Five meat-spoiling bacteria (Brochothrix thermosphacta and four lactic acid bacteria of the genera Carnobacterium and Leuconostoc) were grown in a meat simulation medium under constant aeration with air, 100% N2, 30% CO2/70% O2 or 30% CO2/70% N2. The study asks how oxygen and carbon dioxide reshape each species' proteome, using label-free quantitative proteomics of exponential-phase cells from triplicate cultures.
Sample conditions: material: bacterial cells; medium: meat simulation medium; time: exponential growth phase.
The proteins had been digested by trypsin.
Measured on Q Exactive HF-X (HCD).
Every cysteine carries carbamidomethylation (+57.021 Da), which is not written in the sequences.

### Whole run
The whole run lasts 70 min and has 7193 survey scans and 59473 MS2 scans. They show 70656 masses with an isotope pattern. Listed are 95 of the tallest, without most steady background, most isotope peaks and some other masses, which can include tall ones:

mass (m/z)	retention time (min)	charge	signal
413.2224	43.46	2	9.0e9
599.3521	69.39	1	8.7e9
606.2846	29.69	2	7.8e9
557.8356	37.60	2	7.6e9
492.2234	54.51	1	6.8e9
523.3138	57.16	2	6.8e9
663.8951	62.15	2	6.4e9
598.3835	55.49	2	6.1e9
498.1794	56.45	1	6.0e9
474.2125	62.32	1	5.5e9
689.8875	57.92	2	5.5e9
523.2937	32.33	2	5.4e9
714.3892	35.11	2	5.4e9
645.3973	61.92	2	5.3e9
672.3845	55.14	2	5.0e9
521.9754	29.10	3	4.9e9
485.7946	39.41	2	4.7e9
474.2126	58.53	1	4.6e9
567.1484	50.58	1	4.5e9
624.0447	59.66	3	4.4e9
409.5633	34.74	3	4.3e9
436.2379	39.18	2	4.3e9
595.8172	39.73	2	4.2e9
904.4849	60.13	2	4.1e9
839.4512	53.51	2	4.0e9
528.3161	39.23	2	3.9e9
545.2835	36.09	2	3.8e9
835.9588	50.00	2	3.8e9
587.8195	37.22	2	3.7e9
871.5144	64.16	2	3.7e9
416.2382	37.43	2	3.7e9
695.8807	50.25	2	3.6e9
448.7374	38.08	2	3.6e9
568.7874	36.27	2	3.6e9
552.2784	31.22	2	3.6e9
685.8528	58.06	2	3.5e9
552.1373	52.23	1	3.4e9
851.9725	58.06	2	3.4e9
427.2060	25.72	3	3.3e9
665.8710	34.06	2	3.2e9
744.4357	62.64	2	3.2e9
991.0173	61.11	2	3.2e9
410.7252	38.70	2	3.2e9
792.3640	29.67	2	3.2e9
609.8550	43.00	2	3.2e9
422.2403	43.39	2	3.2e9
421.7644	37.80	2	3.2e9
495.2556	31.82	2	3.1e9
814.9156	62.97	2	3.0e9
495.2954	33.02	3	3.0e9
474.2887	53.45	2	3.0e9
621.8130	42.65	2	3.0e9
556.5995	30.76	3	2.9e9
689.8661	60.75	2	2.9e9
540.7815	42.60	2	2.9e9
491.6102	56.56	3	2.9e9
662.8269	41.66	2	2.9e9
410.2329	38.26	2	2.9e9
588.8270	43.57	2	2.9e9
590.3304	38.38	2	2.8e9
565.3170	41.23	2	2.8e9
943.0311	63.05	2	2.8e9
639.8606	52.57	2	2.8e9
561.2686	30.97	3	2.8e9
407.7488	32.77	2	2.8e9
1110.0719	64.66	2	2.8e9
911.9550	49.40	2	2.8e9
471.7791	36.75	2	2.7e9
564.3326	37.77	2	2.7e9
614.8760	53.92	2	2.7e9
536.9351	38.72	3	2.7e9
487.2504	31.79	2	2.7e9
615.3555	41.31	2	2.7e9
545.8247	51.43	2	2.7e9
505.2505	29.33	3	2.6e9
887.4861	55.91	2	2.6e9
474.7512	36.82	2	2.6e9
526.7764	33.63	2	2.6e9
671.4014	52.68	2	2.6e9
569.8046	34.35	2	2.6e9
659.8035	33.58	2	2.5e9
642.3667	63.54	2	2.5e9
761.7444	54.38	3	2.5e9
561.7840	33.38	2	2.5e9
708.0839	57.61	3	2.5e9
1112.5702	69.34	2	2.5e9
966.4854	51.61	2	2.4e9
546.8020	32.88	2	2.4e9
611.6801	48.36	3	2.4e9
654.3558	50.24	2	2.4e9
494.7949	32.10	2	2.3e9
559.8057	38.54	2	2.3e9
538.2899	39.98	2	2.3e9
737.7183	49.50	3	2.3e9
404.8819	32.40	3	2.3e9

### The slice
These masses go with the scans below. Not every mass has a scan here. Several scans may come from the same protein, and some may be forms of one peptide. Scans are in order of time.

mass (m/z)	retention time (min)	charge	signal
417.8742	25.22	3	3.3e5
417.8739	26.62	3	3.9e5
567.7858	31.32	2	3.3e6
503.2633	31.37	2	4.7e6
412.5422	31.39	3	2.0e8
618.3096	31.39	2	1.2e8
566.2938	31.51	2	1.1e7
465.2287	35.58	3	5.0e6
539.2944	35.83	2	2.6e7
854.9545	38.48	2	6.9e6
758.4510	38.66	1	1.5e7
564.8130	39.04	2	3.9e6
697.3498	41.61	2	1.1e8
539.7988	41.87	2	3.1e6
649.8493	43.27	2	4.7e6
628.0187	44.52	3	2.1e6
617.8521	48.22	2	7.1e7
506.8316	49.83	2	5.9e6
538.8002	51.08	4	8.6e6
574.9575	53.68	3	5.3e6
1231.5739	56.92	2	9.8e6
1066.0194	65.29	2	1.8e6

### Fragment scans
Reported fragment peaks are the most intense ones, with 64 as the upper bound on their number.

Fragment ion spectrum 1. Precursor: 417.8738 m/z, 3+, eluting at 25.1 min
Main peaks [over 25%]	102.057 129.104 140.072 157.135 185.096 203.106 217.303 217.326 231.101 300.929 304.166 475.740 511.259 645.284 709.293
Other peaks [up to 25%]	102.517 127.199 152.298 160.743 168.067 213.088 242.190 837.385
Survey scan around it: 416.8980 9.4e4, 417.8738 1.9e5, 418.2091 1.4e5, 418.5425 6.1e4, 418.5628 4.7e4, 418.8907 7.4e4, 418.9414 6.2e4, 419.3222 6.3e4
What each peak is: 304.166: y2, 709.293: y5, 837.385: y6, 475.740: y7++, 511.259: y8++, 231.101: b2, 213.088: b2-H2O, 203.106: a2, 242.190: int(LK), 102.057: Imm-E
Candidates:
1) TEALKEM(ox)EER - secure

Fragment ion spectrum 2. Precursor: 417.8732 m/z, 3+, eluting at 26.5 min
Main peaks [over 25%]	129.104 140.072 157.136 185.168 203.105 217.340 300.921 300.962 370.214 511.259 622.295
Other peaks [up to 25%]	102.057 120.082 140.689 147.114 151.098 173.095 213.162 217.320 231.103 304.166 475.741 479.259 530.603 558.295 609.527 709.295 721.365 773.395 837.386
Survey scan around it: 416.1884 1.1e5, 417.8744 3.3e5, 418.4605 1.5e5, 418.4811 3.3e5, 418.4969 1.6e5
The same precursor as scan 1. Shared peaks include that scan's b2, y2, y5, y6, y7++ and y8++.
What each peak is: 304.166: y2, 709.295: y5, 837.386: y6, 475.741: y7++, 511.259: y8++, 231.103: b2, 479.259: y8-CH4SO++, 203.105: a2, 102.057: Imm-E
Candidates:
1) TEALKEM(ox)EER - secure

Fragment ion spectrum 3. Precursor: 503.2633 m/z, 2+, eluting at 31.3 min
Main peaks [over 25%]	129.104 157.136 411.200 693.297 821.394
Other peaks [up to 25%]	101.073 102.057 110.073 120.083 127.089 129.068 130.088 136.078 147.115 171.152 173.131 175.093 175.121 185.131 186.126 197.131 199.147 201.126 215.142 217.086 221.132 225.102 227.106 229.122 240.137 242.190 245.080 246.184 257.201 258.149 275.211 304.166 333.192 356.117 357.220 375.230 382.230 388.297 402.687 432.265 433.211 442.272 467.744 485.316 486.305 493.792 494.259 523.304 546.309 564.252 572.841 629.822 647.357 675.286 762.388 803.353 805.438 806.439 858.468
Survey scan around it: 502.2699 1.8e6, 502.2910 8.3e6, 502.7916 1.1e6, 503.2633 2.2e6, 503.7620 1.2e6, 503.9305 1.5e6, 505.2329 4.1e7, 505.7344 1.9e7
What each peak is: 175.121: y1, 304.166: y2, 433.211: y3, 564.252: y4, 693.297: y5, 821.394: y6, 411.200: y6++, 467.744: y7++, 185.131: b2, 442.272: b4, 675.286: y5-H2O, 402.687: y6-NH3++, 157.136: a2, 494.259: prec-H2O++, 240.137: int(KE-H2O), 242.190: int(LK), 258.149: int(KE), 102.057: Imm-E
Candidates:
1) ALKEMEER - secure

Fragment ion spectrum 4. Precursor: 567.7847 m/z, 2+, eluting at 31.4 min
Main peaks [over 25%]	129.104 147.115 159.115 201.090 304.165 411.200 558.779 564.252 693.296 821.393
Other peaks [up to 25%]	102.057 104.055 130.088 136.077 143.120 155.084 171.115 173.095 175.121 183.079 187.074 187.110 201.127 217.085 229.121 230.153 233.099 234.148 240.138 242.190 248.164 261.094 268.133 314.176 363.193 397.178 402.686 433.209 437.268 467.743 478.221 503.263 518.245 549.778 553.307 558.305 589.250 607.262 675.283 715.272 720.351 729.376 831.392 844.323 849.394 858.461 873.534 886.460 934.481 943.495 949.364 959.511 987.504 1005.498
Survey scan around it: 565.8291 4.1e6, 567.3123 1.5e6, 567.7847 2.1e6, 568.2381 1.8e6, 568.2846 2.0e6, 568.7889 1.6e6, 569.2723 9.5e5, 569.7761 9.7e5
Relative to scan 3, this peptide measures about 129.04 Da heavier. Recurring here: that scan's y1, y2, y3, y4, y5, y6, y6++ and y7++. Moved by the same mass: that scan's b2 to 314.176 (b3 here).
What each peak is: 175.121: y1, 304.165: y2, 433.209: y3, 564.252: y4, 693.296: y5, 821.393: y6, 411.200: y6++, 934.481: y7, 467.743: y7++, 503.263: y8++, 201.090: b2, 314.176: b3, 675.283: y5-H2O, 402.686: y6-NH3++, 987.504: y8-H2O, 183.079: b2-H2O, 553.307: b5-H2O, 102.057: a1, 173.095: a2, 558.779: prec-H2O++, 233.099: int(EM-CO), 242.190: int(LK), 261.094: int(EM), 104.055: Imm-M
Candidates:
1) EALKEMEER - secure

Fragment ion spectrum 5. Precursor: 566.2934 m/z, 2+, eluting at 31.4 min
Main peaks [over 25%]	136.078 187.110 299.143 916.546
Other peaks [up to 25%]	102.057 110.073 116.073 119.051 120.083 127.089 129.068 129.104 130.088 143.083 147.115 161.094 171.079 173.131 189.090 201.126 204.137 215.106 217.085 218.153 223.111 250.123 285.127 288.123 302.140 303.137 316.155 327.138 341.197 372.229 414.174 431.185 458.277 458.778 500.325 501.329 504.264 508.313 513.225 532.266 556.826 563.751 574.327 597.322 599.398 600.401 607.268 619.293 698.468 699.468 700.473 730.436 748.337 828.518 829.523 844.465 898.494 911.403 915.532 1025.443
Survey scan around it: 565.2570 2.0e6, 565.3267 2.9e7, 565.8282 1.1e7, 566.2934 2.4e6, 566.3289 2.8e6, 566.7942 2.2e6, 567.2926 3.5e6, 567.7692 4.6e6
What each peak is: 147.115: y1, 218.153: y2, 574.327: y5, 844.465: y8, 217.085: b2, 288.123: b3, 129.104: y1-H2O, 130.088: y1-NH3, 201.126: y2-NH3, 189.090: a2, 102.057: Imm-E
Candidates:
1) TDANGVNELAK - probable
Another precursor seems to contribute: DVSEVVKGPAK (2+), giving 215.106: b2, 302.140: b3, 372.229: y4, 431.185: b4, 500.325: y5, 599.398: y6, 698.468: y7

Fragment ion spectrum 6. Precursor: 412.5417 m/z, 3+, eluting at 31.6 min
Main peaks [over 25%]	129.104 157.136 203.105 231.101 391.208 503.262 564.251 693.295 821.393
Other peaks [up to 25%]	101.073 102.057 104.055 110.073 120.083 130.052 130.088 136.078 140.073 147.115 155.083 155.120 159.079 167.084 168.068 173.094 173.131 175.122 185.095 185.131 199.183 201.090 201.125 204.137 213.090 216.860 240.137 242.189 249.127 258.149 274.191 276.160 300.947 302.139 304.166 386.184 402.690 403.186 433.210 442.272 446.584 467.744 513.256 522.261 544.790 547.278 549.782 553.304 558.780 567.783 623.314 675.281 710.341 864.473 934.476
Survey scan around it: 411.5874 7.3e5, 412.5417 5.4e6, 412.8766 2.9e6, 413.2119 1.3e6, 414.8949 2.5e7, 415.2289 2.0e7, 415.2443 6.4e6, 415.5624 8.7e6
Against scan 2, this peptide measures about 15.99 Da lighter. Shared peaks include that scan's b2 and y2. Moved by the same mass, divided by the ion's charge: that scan's y5 to 693.295, y6 to 821.393, y7++ to 467.744, y8++ to 503.262.
What each peak is: 175.122: y1, 304.166: y2, 433.210: y3, 564.251: y4, 693.295: y5, 821.393: y6, 934.476: y7, 467.744: y7++, 503.262: y8++, 567.783: y9++, 231.101: b2, 302.139: b3, 675.281: y5-H2O, 402.690: y6-NH3++, 558.780: y9-H2O++, 213.090: b2-H2O, 203.105: a2, 157.136: int(AL-CO), 173.094: int(EA-CO), 185.131: int(AL), 201.090: int(EA), 240.137: int(KE-H2O), 242.189: int(LK), 258.149: int(KE), 442.272: int(EALK), 102.057: Imm-E, 104.055: Imm-M
Candidates:
1) TEALKEMEER - secure

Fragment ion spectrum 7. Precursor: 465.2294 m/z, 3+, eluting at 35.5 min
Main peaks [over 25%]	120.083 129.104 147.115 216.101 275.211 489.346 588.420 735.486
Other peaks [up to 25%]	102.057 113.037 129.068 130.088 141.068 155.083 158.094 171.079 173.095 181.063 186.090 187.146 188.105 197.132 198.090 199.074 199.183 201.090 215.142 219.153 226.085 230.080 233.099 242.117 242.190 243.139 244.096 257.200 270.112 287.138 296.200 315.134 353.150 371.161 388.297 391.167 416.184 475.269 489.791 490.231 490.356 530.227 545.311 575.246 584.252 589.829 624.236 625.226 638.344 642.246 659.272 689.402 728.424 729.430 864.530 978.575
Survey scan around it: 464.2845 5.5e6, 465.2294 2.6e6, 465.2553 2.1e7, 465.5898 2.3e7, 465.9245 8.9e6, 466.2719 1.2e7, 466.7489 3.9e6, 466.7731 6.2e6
What each peak is: 147.115: y1, 490.231: y4, 584.252: y9++, 130.088: y1-NH3, 575.246: y9-H2O++, 199.183: a2
Candidates:
1) LIEMCEKPMDK - favoured
2) TAEEAMEDELKK - outside chance

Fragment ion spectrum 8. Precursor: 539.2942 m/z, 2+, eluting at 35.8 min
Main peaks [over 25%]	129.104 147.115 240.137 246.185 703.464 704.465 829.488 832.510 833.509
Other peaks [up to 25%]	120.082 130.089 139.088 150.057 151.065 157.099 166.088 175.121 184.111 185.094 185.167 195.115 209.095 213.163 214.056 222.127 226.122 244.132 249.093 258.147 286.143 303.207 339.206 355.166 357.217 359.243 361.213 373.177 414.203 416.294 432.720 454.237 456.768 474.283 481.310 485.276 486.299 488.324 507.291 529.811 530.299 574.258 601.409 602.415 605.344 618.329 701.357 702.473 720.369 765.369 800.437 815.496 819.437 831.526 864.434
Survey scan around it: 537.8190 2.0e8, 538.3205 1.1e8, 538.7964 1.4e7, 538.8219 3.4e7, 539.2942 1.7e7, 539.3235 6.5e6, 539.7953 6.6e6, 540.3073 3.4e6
What each peak is: 147.115: y1, 246.185: y2, 361.213: y3, 605.344: y5, 720.369: y6, 819.437: y7, 258.147: b2, 357.217: b3, 129.104: y1-H2O, 130.089: y1-NH3, 240.137: b2-H2O, 339.206: b3-H2O, 454.237: b4-H2O
Candidates:
1) EKVDMIDVK as its M+1 isotope - probable
2) TM(ox)GADAVIGVK - outside chance

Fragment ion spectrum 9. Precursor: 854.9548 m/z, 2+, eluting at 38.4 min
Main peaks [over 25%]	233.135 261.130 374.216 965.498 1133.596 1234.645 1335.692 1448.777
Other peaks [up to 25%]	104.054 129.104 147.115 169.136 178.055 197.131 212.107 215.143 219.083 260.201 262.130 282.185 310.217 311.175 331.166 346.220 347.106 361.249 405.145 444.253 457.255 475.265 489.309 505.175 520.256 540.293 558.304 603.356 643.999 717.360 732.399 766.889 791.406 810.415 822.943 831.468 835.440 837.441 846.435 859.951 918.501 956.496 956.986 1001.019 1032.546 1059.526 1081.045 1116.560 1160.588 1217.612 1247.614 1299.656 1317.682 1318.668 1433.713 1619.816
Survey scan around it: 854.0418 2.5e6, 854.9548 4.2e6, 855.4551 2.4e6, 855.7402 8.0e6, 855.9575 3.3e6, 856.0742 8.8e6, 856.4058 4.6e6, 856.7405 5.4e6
What each peak is: 147.115: y1, 260.201: y2, 361.249: y3, 489.309: y4, 603.356: y5, 732.399: y6, 831.468: y7, 918.501: y8, 1032.546: y9, 1133.596: y10, 1234.645: y11, 1335.692: y12, 1448.777: y13, 261.130: b2, 374.216: b3, 475.265: b4, 791.406: b7, 129.104: y1-H2O, 1116.560: y10-NH3, 1217.612: y11-NH3, 1317.682: y12-H2O, 1318.668: y12-NH3, 197.131: b2-CH4SO, 310.217: b3-CH4SO, 457.255: b4-H2O, 558.304: b5-H2O, 233.135: a2, 346.220: a3, 846.435: prec-NH3++, 215.143: int(IT), 104.054: Imm-M
Candidates:
1) M(ox)IITTTNSVENQTIK - secure

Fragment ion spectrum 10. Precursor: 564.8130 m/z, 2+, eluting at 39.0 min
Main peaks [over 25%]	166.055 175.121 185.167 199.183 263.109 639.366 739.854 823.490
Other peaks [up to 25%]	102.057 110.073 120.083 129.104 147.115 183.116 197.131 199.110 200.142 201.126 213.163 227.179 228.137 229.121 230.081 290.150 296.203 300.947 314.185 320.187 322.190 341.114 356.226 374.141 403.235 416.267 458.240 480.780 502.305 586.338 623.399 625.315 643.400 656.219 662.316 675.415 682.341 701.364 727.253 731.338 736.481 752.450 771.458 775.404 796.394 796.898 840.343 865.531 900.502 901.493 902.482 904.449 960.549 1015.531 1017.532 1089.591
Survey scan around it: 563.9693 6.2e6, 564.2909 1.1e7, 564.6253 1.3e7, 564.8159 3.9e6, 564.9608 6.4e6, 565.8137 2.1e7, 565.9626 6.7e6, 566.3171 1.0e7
What each peak is: 175.121: y1, 416.267: y4, 643.400: y6, 771.458: y8, 900.502: y9, 1015.531: y10, 229.121: b2, 201.126: a2, 102.057: Imm-E
Candidates:
1) IDEGANLGAIR - probable
Another precursor seems to contribute: VLDNCEHALHVLDR (3+), giving 213.163: b2, 290.150: y2, 403.235: y3, 502.305: y4, 639.366: y5, 752.450: y6, 823.490: y7, 960.549: y8, 1089.591: y9

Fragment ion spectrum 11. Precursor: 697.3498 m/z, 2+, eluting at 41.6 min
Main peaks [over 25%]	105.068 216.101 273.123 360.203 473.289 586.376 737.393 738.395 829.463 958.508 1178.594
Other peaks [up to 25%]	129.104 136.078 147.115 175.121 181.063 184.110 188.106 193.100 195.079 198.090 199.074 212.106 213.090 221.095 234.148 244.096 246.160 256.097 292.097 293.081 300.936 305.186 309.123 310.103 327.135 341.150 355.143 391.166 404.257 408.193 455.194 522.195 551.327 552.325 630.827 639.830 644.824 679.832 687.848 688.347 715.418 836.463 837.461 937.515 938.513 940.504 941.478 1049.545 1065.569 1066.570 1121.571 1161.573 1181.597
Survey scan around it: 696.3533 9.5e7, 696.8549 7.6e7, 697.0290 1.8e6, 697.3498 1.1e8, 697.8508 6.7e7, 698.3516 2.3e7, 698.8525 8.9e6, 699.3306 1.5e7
What each peak is: 175.121: y1, 246.160: y2, 360.203: y3, 473.289: y4, 586.376: y5, 715.418: y6, 829.463: y7, 958.508: y8, 1121.571: y9, 1178.594: y10, 216.101: b2, 273.123: b3, 940.504: y8-H2O, 941.478: y8-NH3, 1161.573: y10-NH3, 644.824: y11-H2O++, 198.090: b2-H2O, 199.074: b2-NH3, 256.097: b3-NH3, 188.106: a2, 688.347: prec-H2O++, 193.100: int(GY-CO), 221.095: int(GY), 244.096: int(EN), 136.078: Imm-Y
Candidates:
1) SQGYENELLNAR - secure
Another precursor seems to contribute: NPDQTVGEFVASK (2+), giving 147.115: y1, 212.106: b2, 234.148: y2, 305.186: y3, 327.135: b3, 404.257: y4, 455.194: b4, 551.327: y5, 737.393: y7, 836.463: y8, 937.515: y9, 1065.569: y10

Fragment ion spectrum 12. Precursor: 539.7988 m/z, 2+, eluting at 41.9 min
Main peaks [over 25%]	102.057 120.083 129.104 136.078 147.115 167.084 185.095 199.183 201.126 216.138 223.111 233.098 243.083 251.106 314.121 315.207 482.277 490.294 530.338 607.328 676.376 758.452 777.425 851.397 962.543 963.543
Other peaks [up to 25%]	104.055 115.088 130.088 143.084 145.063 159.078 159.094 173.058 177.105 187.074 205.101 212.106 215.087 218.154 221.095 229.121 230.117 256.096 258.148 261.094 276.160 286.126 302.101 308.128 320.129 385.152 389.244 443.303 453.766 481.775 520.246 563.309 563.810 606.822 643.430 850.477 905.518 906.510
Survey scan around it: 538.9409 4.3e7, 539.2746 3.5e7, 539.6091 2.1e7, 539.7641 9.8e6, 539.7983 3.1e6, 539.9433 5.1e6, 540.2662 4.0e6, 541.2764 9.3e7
What each peak is: 147.115: y1, 850.477: y8, 229.121: b2, 130.088: y1-NH3, 201.126: a2, 120.083: Imm-F
Candidates:
1) VEEFALAATK - uncertain

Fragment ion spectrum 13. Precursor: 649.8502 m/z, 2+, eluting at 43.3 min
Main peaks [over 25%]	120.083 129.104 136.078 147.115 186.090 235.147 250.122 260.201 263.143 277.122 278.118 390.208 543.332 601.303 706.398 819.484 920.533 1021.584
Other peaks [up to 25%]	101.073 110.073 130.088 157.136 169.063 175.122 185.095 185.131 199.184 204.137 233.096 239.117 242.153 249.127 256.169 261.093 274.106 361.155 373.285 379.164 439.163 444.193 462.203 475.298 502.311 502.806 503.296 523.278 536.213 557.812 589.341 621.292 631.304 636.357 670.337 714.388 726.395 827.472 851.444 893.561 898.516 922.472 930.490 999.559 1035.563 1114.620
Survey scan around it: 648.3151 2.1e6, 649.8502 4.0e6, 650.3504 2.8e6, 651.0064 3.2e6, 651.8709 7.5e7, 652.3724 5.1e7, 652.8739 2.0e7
What each peak is: 175.122: y1, 543.332: y5, 706.398: y6, 819.484: y7, 920.533: y8, 1021.584: y9, 278.118: b2, 379.164: b3, 261.093: b2-NH3, 361.155: b3-H2O, 462.203: b4-H2O, 250.122: a2, 136.078: Imm-Y
Candidates:
1) NYTTIYPIASR - secure

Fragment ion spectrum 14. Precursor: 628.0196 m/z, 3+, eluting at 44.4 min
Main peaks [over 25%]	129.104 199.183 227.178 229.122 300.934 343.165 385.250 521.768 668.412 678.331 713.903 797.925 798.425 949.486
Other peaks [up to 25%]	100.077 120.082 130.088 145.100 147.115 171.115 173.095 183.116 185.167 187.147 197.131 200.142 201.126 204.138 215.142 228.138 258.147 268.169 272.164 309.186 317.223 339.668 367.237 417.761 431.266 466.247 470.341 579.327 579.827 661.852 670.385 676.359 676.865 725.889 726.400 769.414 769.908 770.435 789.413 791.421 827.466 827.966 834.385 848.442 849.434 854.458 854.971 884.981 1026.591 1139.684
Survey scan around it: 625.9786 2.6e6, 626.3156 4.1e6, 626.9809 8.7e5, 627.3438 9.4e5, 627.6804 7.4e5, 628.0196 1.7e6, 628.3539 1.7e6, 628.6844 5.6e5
What each peak is: 147.115: y1, 668.412: y6, 1026.591: y9, 1139.684: y10, 670.385: y12++, 713.903: y13++, 827.466: y15++, 884.981: y16++, 229.122: b2, 343.165: b3, 129.104: y1-H2O, 130.088: y1-NH3, 258.147: y2-H2O, 201.126: a2, 827.966: y15++ iso1
Candidates:
1) LDNISAELTEKPPVVEK - secure

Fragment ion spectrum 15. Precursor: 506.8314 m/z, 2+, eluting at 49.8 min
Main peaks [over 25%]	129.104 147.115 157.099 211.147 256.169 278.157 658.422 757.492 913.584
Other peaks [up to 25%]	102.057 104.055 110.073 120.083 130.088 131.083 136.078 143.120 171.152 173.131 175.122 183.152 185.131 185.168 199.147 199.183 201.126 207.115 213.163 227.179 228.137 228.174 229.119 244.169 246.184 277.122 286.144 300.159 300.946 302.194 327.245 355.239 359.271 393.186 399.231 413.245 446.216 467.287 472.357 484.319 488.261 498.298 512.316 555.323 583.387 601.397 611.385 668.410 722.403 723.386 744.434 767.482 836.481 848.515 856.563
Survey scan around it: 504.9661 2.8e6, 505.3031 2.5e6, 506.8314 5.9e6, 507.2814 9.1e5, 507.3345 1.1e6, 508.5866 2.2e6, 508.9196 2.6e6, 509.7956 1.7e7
What each peak is: 147.115: y1, 246.184: y2, 359.271: y3, 472.357: y4, 601.397: y5, 658.422: y6, 757.492: y7, 856.563: y8, 913.584: y9, 157.099: b2, 256.169: b3, 355.239: b4, 767.482: b8, 130.088: y1-NH3, 583.387: y5-H2O, 129.104: a2, 228.174: a3, 327.245: a4, 171.152: int(VV-CO), 185.168: int(LV-CO), 199.147: int(VV), 199.183: int(IL-CO), 213.163: int(LV), 227.179: int(IL), 286.144: int(VGE), 300.159: int(GEI), 399.231: int(VGEI), 413.245: int(GEIL), 102.057: Imm-E
Candidates:
1) VGVVGEILVK - secure

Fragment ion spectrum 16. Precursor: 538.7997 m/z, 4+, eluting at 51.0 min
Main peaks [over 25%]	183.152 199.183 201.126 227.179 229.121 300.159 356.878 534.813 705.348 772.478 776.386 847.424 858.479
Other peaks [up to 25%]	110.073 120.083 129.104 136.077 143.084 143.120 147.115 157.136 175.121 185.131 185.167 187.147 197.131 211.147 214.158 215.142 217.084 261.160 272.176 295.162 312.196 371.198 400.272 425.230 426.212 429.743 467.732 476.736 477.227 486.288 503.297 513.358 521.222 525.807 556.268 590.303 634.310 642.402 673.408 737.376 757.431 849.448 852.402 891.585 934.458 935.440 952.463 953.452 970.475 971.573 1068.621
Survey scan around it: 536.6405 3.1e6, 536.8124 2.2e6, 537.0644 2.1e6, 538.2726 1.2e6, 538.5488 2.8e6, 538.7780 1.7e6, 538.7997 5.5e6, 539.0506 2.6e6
What each peak is: 175.121: y1, 272.176: y2, 400.272: y3, 513.358: y4, 642.402: y5, 757.431: y6, 858.479: y7, 429.743: y7++, 971.573: y8, 486.288: y8++, 1068.621: y9, 534.813: y9++, 356.878: y9+++, 970.475: b8, 525.807: y9-H2O++, 590.303: b5-NH3, 295.162: b5-H2O++, 737.376: b6-NH3, 852.402: b7-NH3, 426.212: b7-H2O++, 952.463: b8-H2O, 953.452: b8-NH3, 476.736: b8-H2O++, 477.227: b8-NH3++, 214.158: a2, 312.196: int(TIP), 556.268: int(PLTDE), 110.073: Imm-H, 120.083: Imm-F
Candidates:
1) QIIHDFDTIPLTDEIKPR as its M+1 isotope - secure

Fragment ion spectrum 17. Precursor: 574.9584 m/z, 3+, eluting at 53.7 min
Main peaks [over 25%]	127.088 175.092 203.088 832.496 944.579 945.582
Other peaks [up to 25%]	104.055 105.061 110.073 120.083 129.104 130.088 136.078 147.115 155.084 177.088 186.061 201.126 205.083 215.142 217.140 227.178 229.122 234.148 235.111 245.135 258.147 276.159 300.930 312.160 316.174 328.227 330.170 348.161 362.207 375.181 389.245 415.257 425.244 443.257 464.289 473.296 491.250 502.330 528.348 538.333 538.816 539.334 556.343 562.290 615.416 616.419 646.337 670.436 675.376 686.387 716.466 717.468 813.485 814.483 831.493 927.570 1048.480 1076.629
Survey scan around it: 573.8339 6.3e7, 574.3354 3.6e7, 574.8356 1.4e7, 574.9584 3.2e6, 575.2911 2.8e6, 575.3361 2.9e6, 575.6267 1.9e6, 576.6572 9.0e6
What each peak is: 147.115: y1, 234.148: y2, 362.207: y4, 491.250: y5, 562.290: y6, 675.376: y7, 1048.480: b9, 129.104: y1-H2O, 130.088: y1-NH3, 235.111: a2, 110.073: Imm-H, 120.083: Imm-F, 136.078: Imm-Y
Candidates:
1) FDGIHSIYDLAEGASK - probable
Another precursor seems to contribute: AMLDTLIIEK (2+), giving 203.088: b2, 276.159: y2, 316.174: b3, 389.245: y3, 502.330: y4, 615.416: y5, 716.466: y6, 831.493: y7, 944.579: y8

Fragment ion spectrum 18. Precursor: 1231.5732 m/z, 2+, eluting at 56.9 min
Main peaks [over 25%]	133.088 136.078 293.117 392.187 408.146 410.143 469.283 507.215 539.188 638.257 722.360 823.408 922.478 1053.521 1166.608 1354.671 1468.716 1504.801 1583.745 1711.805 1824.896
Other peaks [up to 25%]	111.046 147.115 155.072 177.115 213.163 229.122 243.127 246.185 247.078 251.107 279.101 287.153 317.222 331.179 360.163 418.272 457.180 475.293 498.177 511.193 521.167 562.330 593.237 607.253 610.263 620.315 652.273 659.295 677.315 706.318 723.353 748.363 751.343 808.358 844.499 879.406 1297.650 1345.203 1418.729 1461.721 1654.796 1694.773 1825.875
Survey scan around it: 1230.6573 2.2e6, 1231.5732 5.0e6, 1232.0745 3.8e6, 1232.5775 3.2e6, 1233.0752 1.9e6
What each peak is: 147.115: y1, 246.185: y2, 317.222: y3, 418.272: y4, 475.293: y5, 562.330: y6, 722.360: y7, 823.408: y8, 922.478: y9, 1053.521: y10, 1166.608: y11, 1297.650: y12, 1354.671: y13, 1468.716: y14, 1583.745: y15, 1654.796: y16, 1711.805: y17, 1824.896: y18, 247.078: b2, 410.143: b3, 539.188: b4, 638.257: b5, 751.343: b6, 808.358: b7, 879.406: b8, 1694.773: y17-NH3, 511.193: a4, 610.263: a5, 213.163: int(VL), 229.122: int(EV), 251.107: int(DY-CO), 279.101: int(DY), 293.117: int(YE), 392.187: int(YEV), 408.146: int(DYE), 507.215: int(DYEV), 136.078: Imm-Y
Candidates:
1) MDYEVLGADNGMLMVTCSGTAVK - secure

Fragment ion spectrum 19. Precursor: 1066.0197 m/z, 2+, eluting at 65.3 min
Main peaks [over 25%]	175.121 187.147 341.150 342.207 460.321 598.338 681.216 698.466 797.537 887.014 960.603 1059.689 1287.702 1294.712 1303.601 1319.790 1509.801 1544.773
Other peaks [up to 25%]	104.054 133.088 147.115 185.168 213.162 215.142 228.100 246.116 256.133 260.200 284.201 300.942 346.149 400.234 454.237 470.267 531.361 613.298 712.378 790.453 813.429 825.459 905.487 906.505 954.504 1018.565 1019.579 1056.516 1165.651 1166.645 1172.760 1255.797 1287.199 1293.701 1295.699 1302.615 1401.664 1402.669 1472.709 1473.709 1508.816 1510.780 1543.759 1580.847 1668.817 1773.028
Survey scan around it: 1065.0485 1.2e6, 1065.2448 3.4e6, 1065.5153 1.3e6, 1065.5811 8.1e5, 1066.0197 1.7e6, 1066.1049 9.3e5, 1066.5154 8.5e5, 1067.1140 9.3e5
What each peak is: 147.115: y1, 260.200: y2, 460.321: y4, 531.361: y5, 790.453: y7, 905.487: y8, 1018.565: y9, 1165.651: y10, 1293.701: y12, 1508.816: y15, 1056.516: prec-NH3++, 104.054: Imm-M, 1166.645: y10 iso1, 1294.712: y12 iso1
Candidates:
1) MNGSCAGGTGAFIDQMASLLK as its M+2 isotope - favoured
2) MN(deam)GSCAGGTGAFIDQMASLLK as its M+1 isotope - outside chance

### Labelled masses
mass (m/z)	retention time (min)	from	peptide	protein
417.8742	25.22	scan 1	TEALKEM(ox)EER	UPF0145 protein CKN69_01580 (A0A5F0N562)
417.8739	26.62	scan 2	TEALKEM(ox)EER	UPF0145 protein CKN69_01580 (A0A5F0N562)
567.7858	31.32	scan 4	EALKEMEER	UPF0145 protein CKN69_01580 (A0A5F0N562)
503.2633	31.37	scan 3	ALKEMEER	UPF0145 protein CKN69_01580 (A0A5F0N562)
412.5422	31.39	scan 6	TEALKEMEER	UPF0145 protein CKN69_01580 (A0A5F0N562)
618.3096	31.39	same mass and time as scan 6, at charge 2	TEALKEMEER	UPF0145 protein CKN69_01580 (A0A5F0N562)
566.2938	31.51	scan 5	TDANGVNELAK	2-hydroxyglutaryl-CoA dehydratase (A0A7Z8G714)
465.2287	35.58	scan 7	LIEMCEKPMDK (uncertain)	2-hydroxyglutaryl-CoA dehydratase (A0A7Z8G714), if the peptide is right
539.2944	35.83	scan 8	EKVDMIDVK as its M+1 isotope	Uncharacterized protein (A0A2R8A021)
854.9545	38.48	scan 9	M(ox)IITTTNSVENQTIK	UPF0145 protein CKN69_01580 (A0A5F0N562)
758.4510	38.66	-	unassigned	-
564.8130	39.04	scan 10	IDEGANLGAIR	2-hydroxyglutaryl-CoA dehydratase (A0A7Z8G714)
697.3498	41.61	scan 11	SQGYENELLNAR	UPF0145 protein CKN69_01580 (A0A5F0N562)
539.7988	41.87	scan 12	VEEFALAATK (uncertain)	2-hydroxyglutaryl-CoA dehydratase (A0A7Z8G714), if the peptide is right
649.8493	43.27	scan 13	NYTTIYPIASR	2-hydroxyglutaryl-CoA dehydratase (A0A7Z8G714)
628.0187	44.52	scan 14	LDNISAELTEKPPVVEK	2-hydroxyglutaryl-CoA dehydratase (A0A7Z8G714)
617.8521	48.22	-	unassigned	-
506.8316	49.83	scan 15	VGVVGEILVK	2-hydroxyglutaryl-CoA dehydratase (A0A7Z8G714)
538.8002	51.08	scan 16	QIIHDFDTIPLTDEIKPR as its M+1 isotope	2-hydroxyglutaryl-CoA dehydratase (A0A7Z8G714)
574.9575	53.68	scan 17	FDGIHSIYDLAEGASK	a variant or close relative of 2-hydroxyglutaryl-CoA dehydratase (A0A7Z8G714)
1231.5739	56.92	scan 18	MDYEVLGADNGMLMVTCSGTAVK	UPF0145 protein CKN69_01580 (A0A5F0N562)
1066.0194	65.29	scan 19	MNGSCAGGTGAFIDQMASLLK as its M+2 isotope (uncertain)	2-hydroxyglutaryl-CoA dehydratase (A0A7Z8G714)

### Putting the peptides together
- Scans 1, 2, 3, 4, 6, 9, 11 and 18: 6 peptides of UPF0145 protein CKN69_01580 (CKN69_01580, A0A5F0N562). These scans cover residues 1-15, 47-68 and 82-104 of its 106 residues.
- Scans 5, 10, 13, 14, 15, 16, 17 and 19: 8 peptides of 2-hydroxyglutaryl-CoA dehydratase (CKN69_00265, A0A7Z8G714) or of its close relatives. Scans 7 and 12 may belong here too.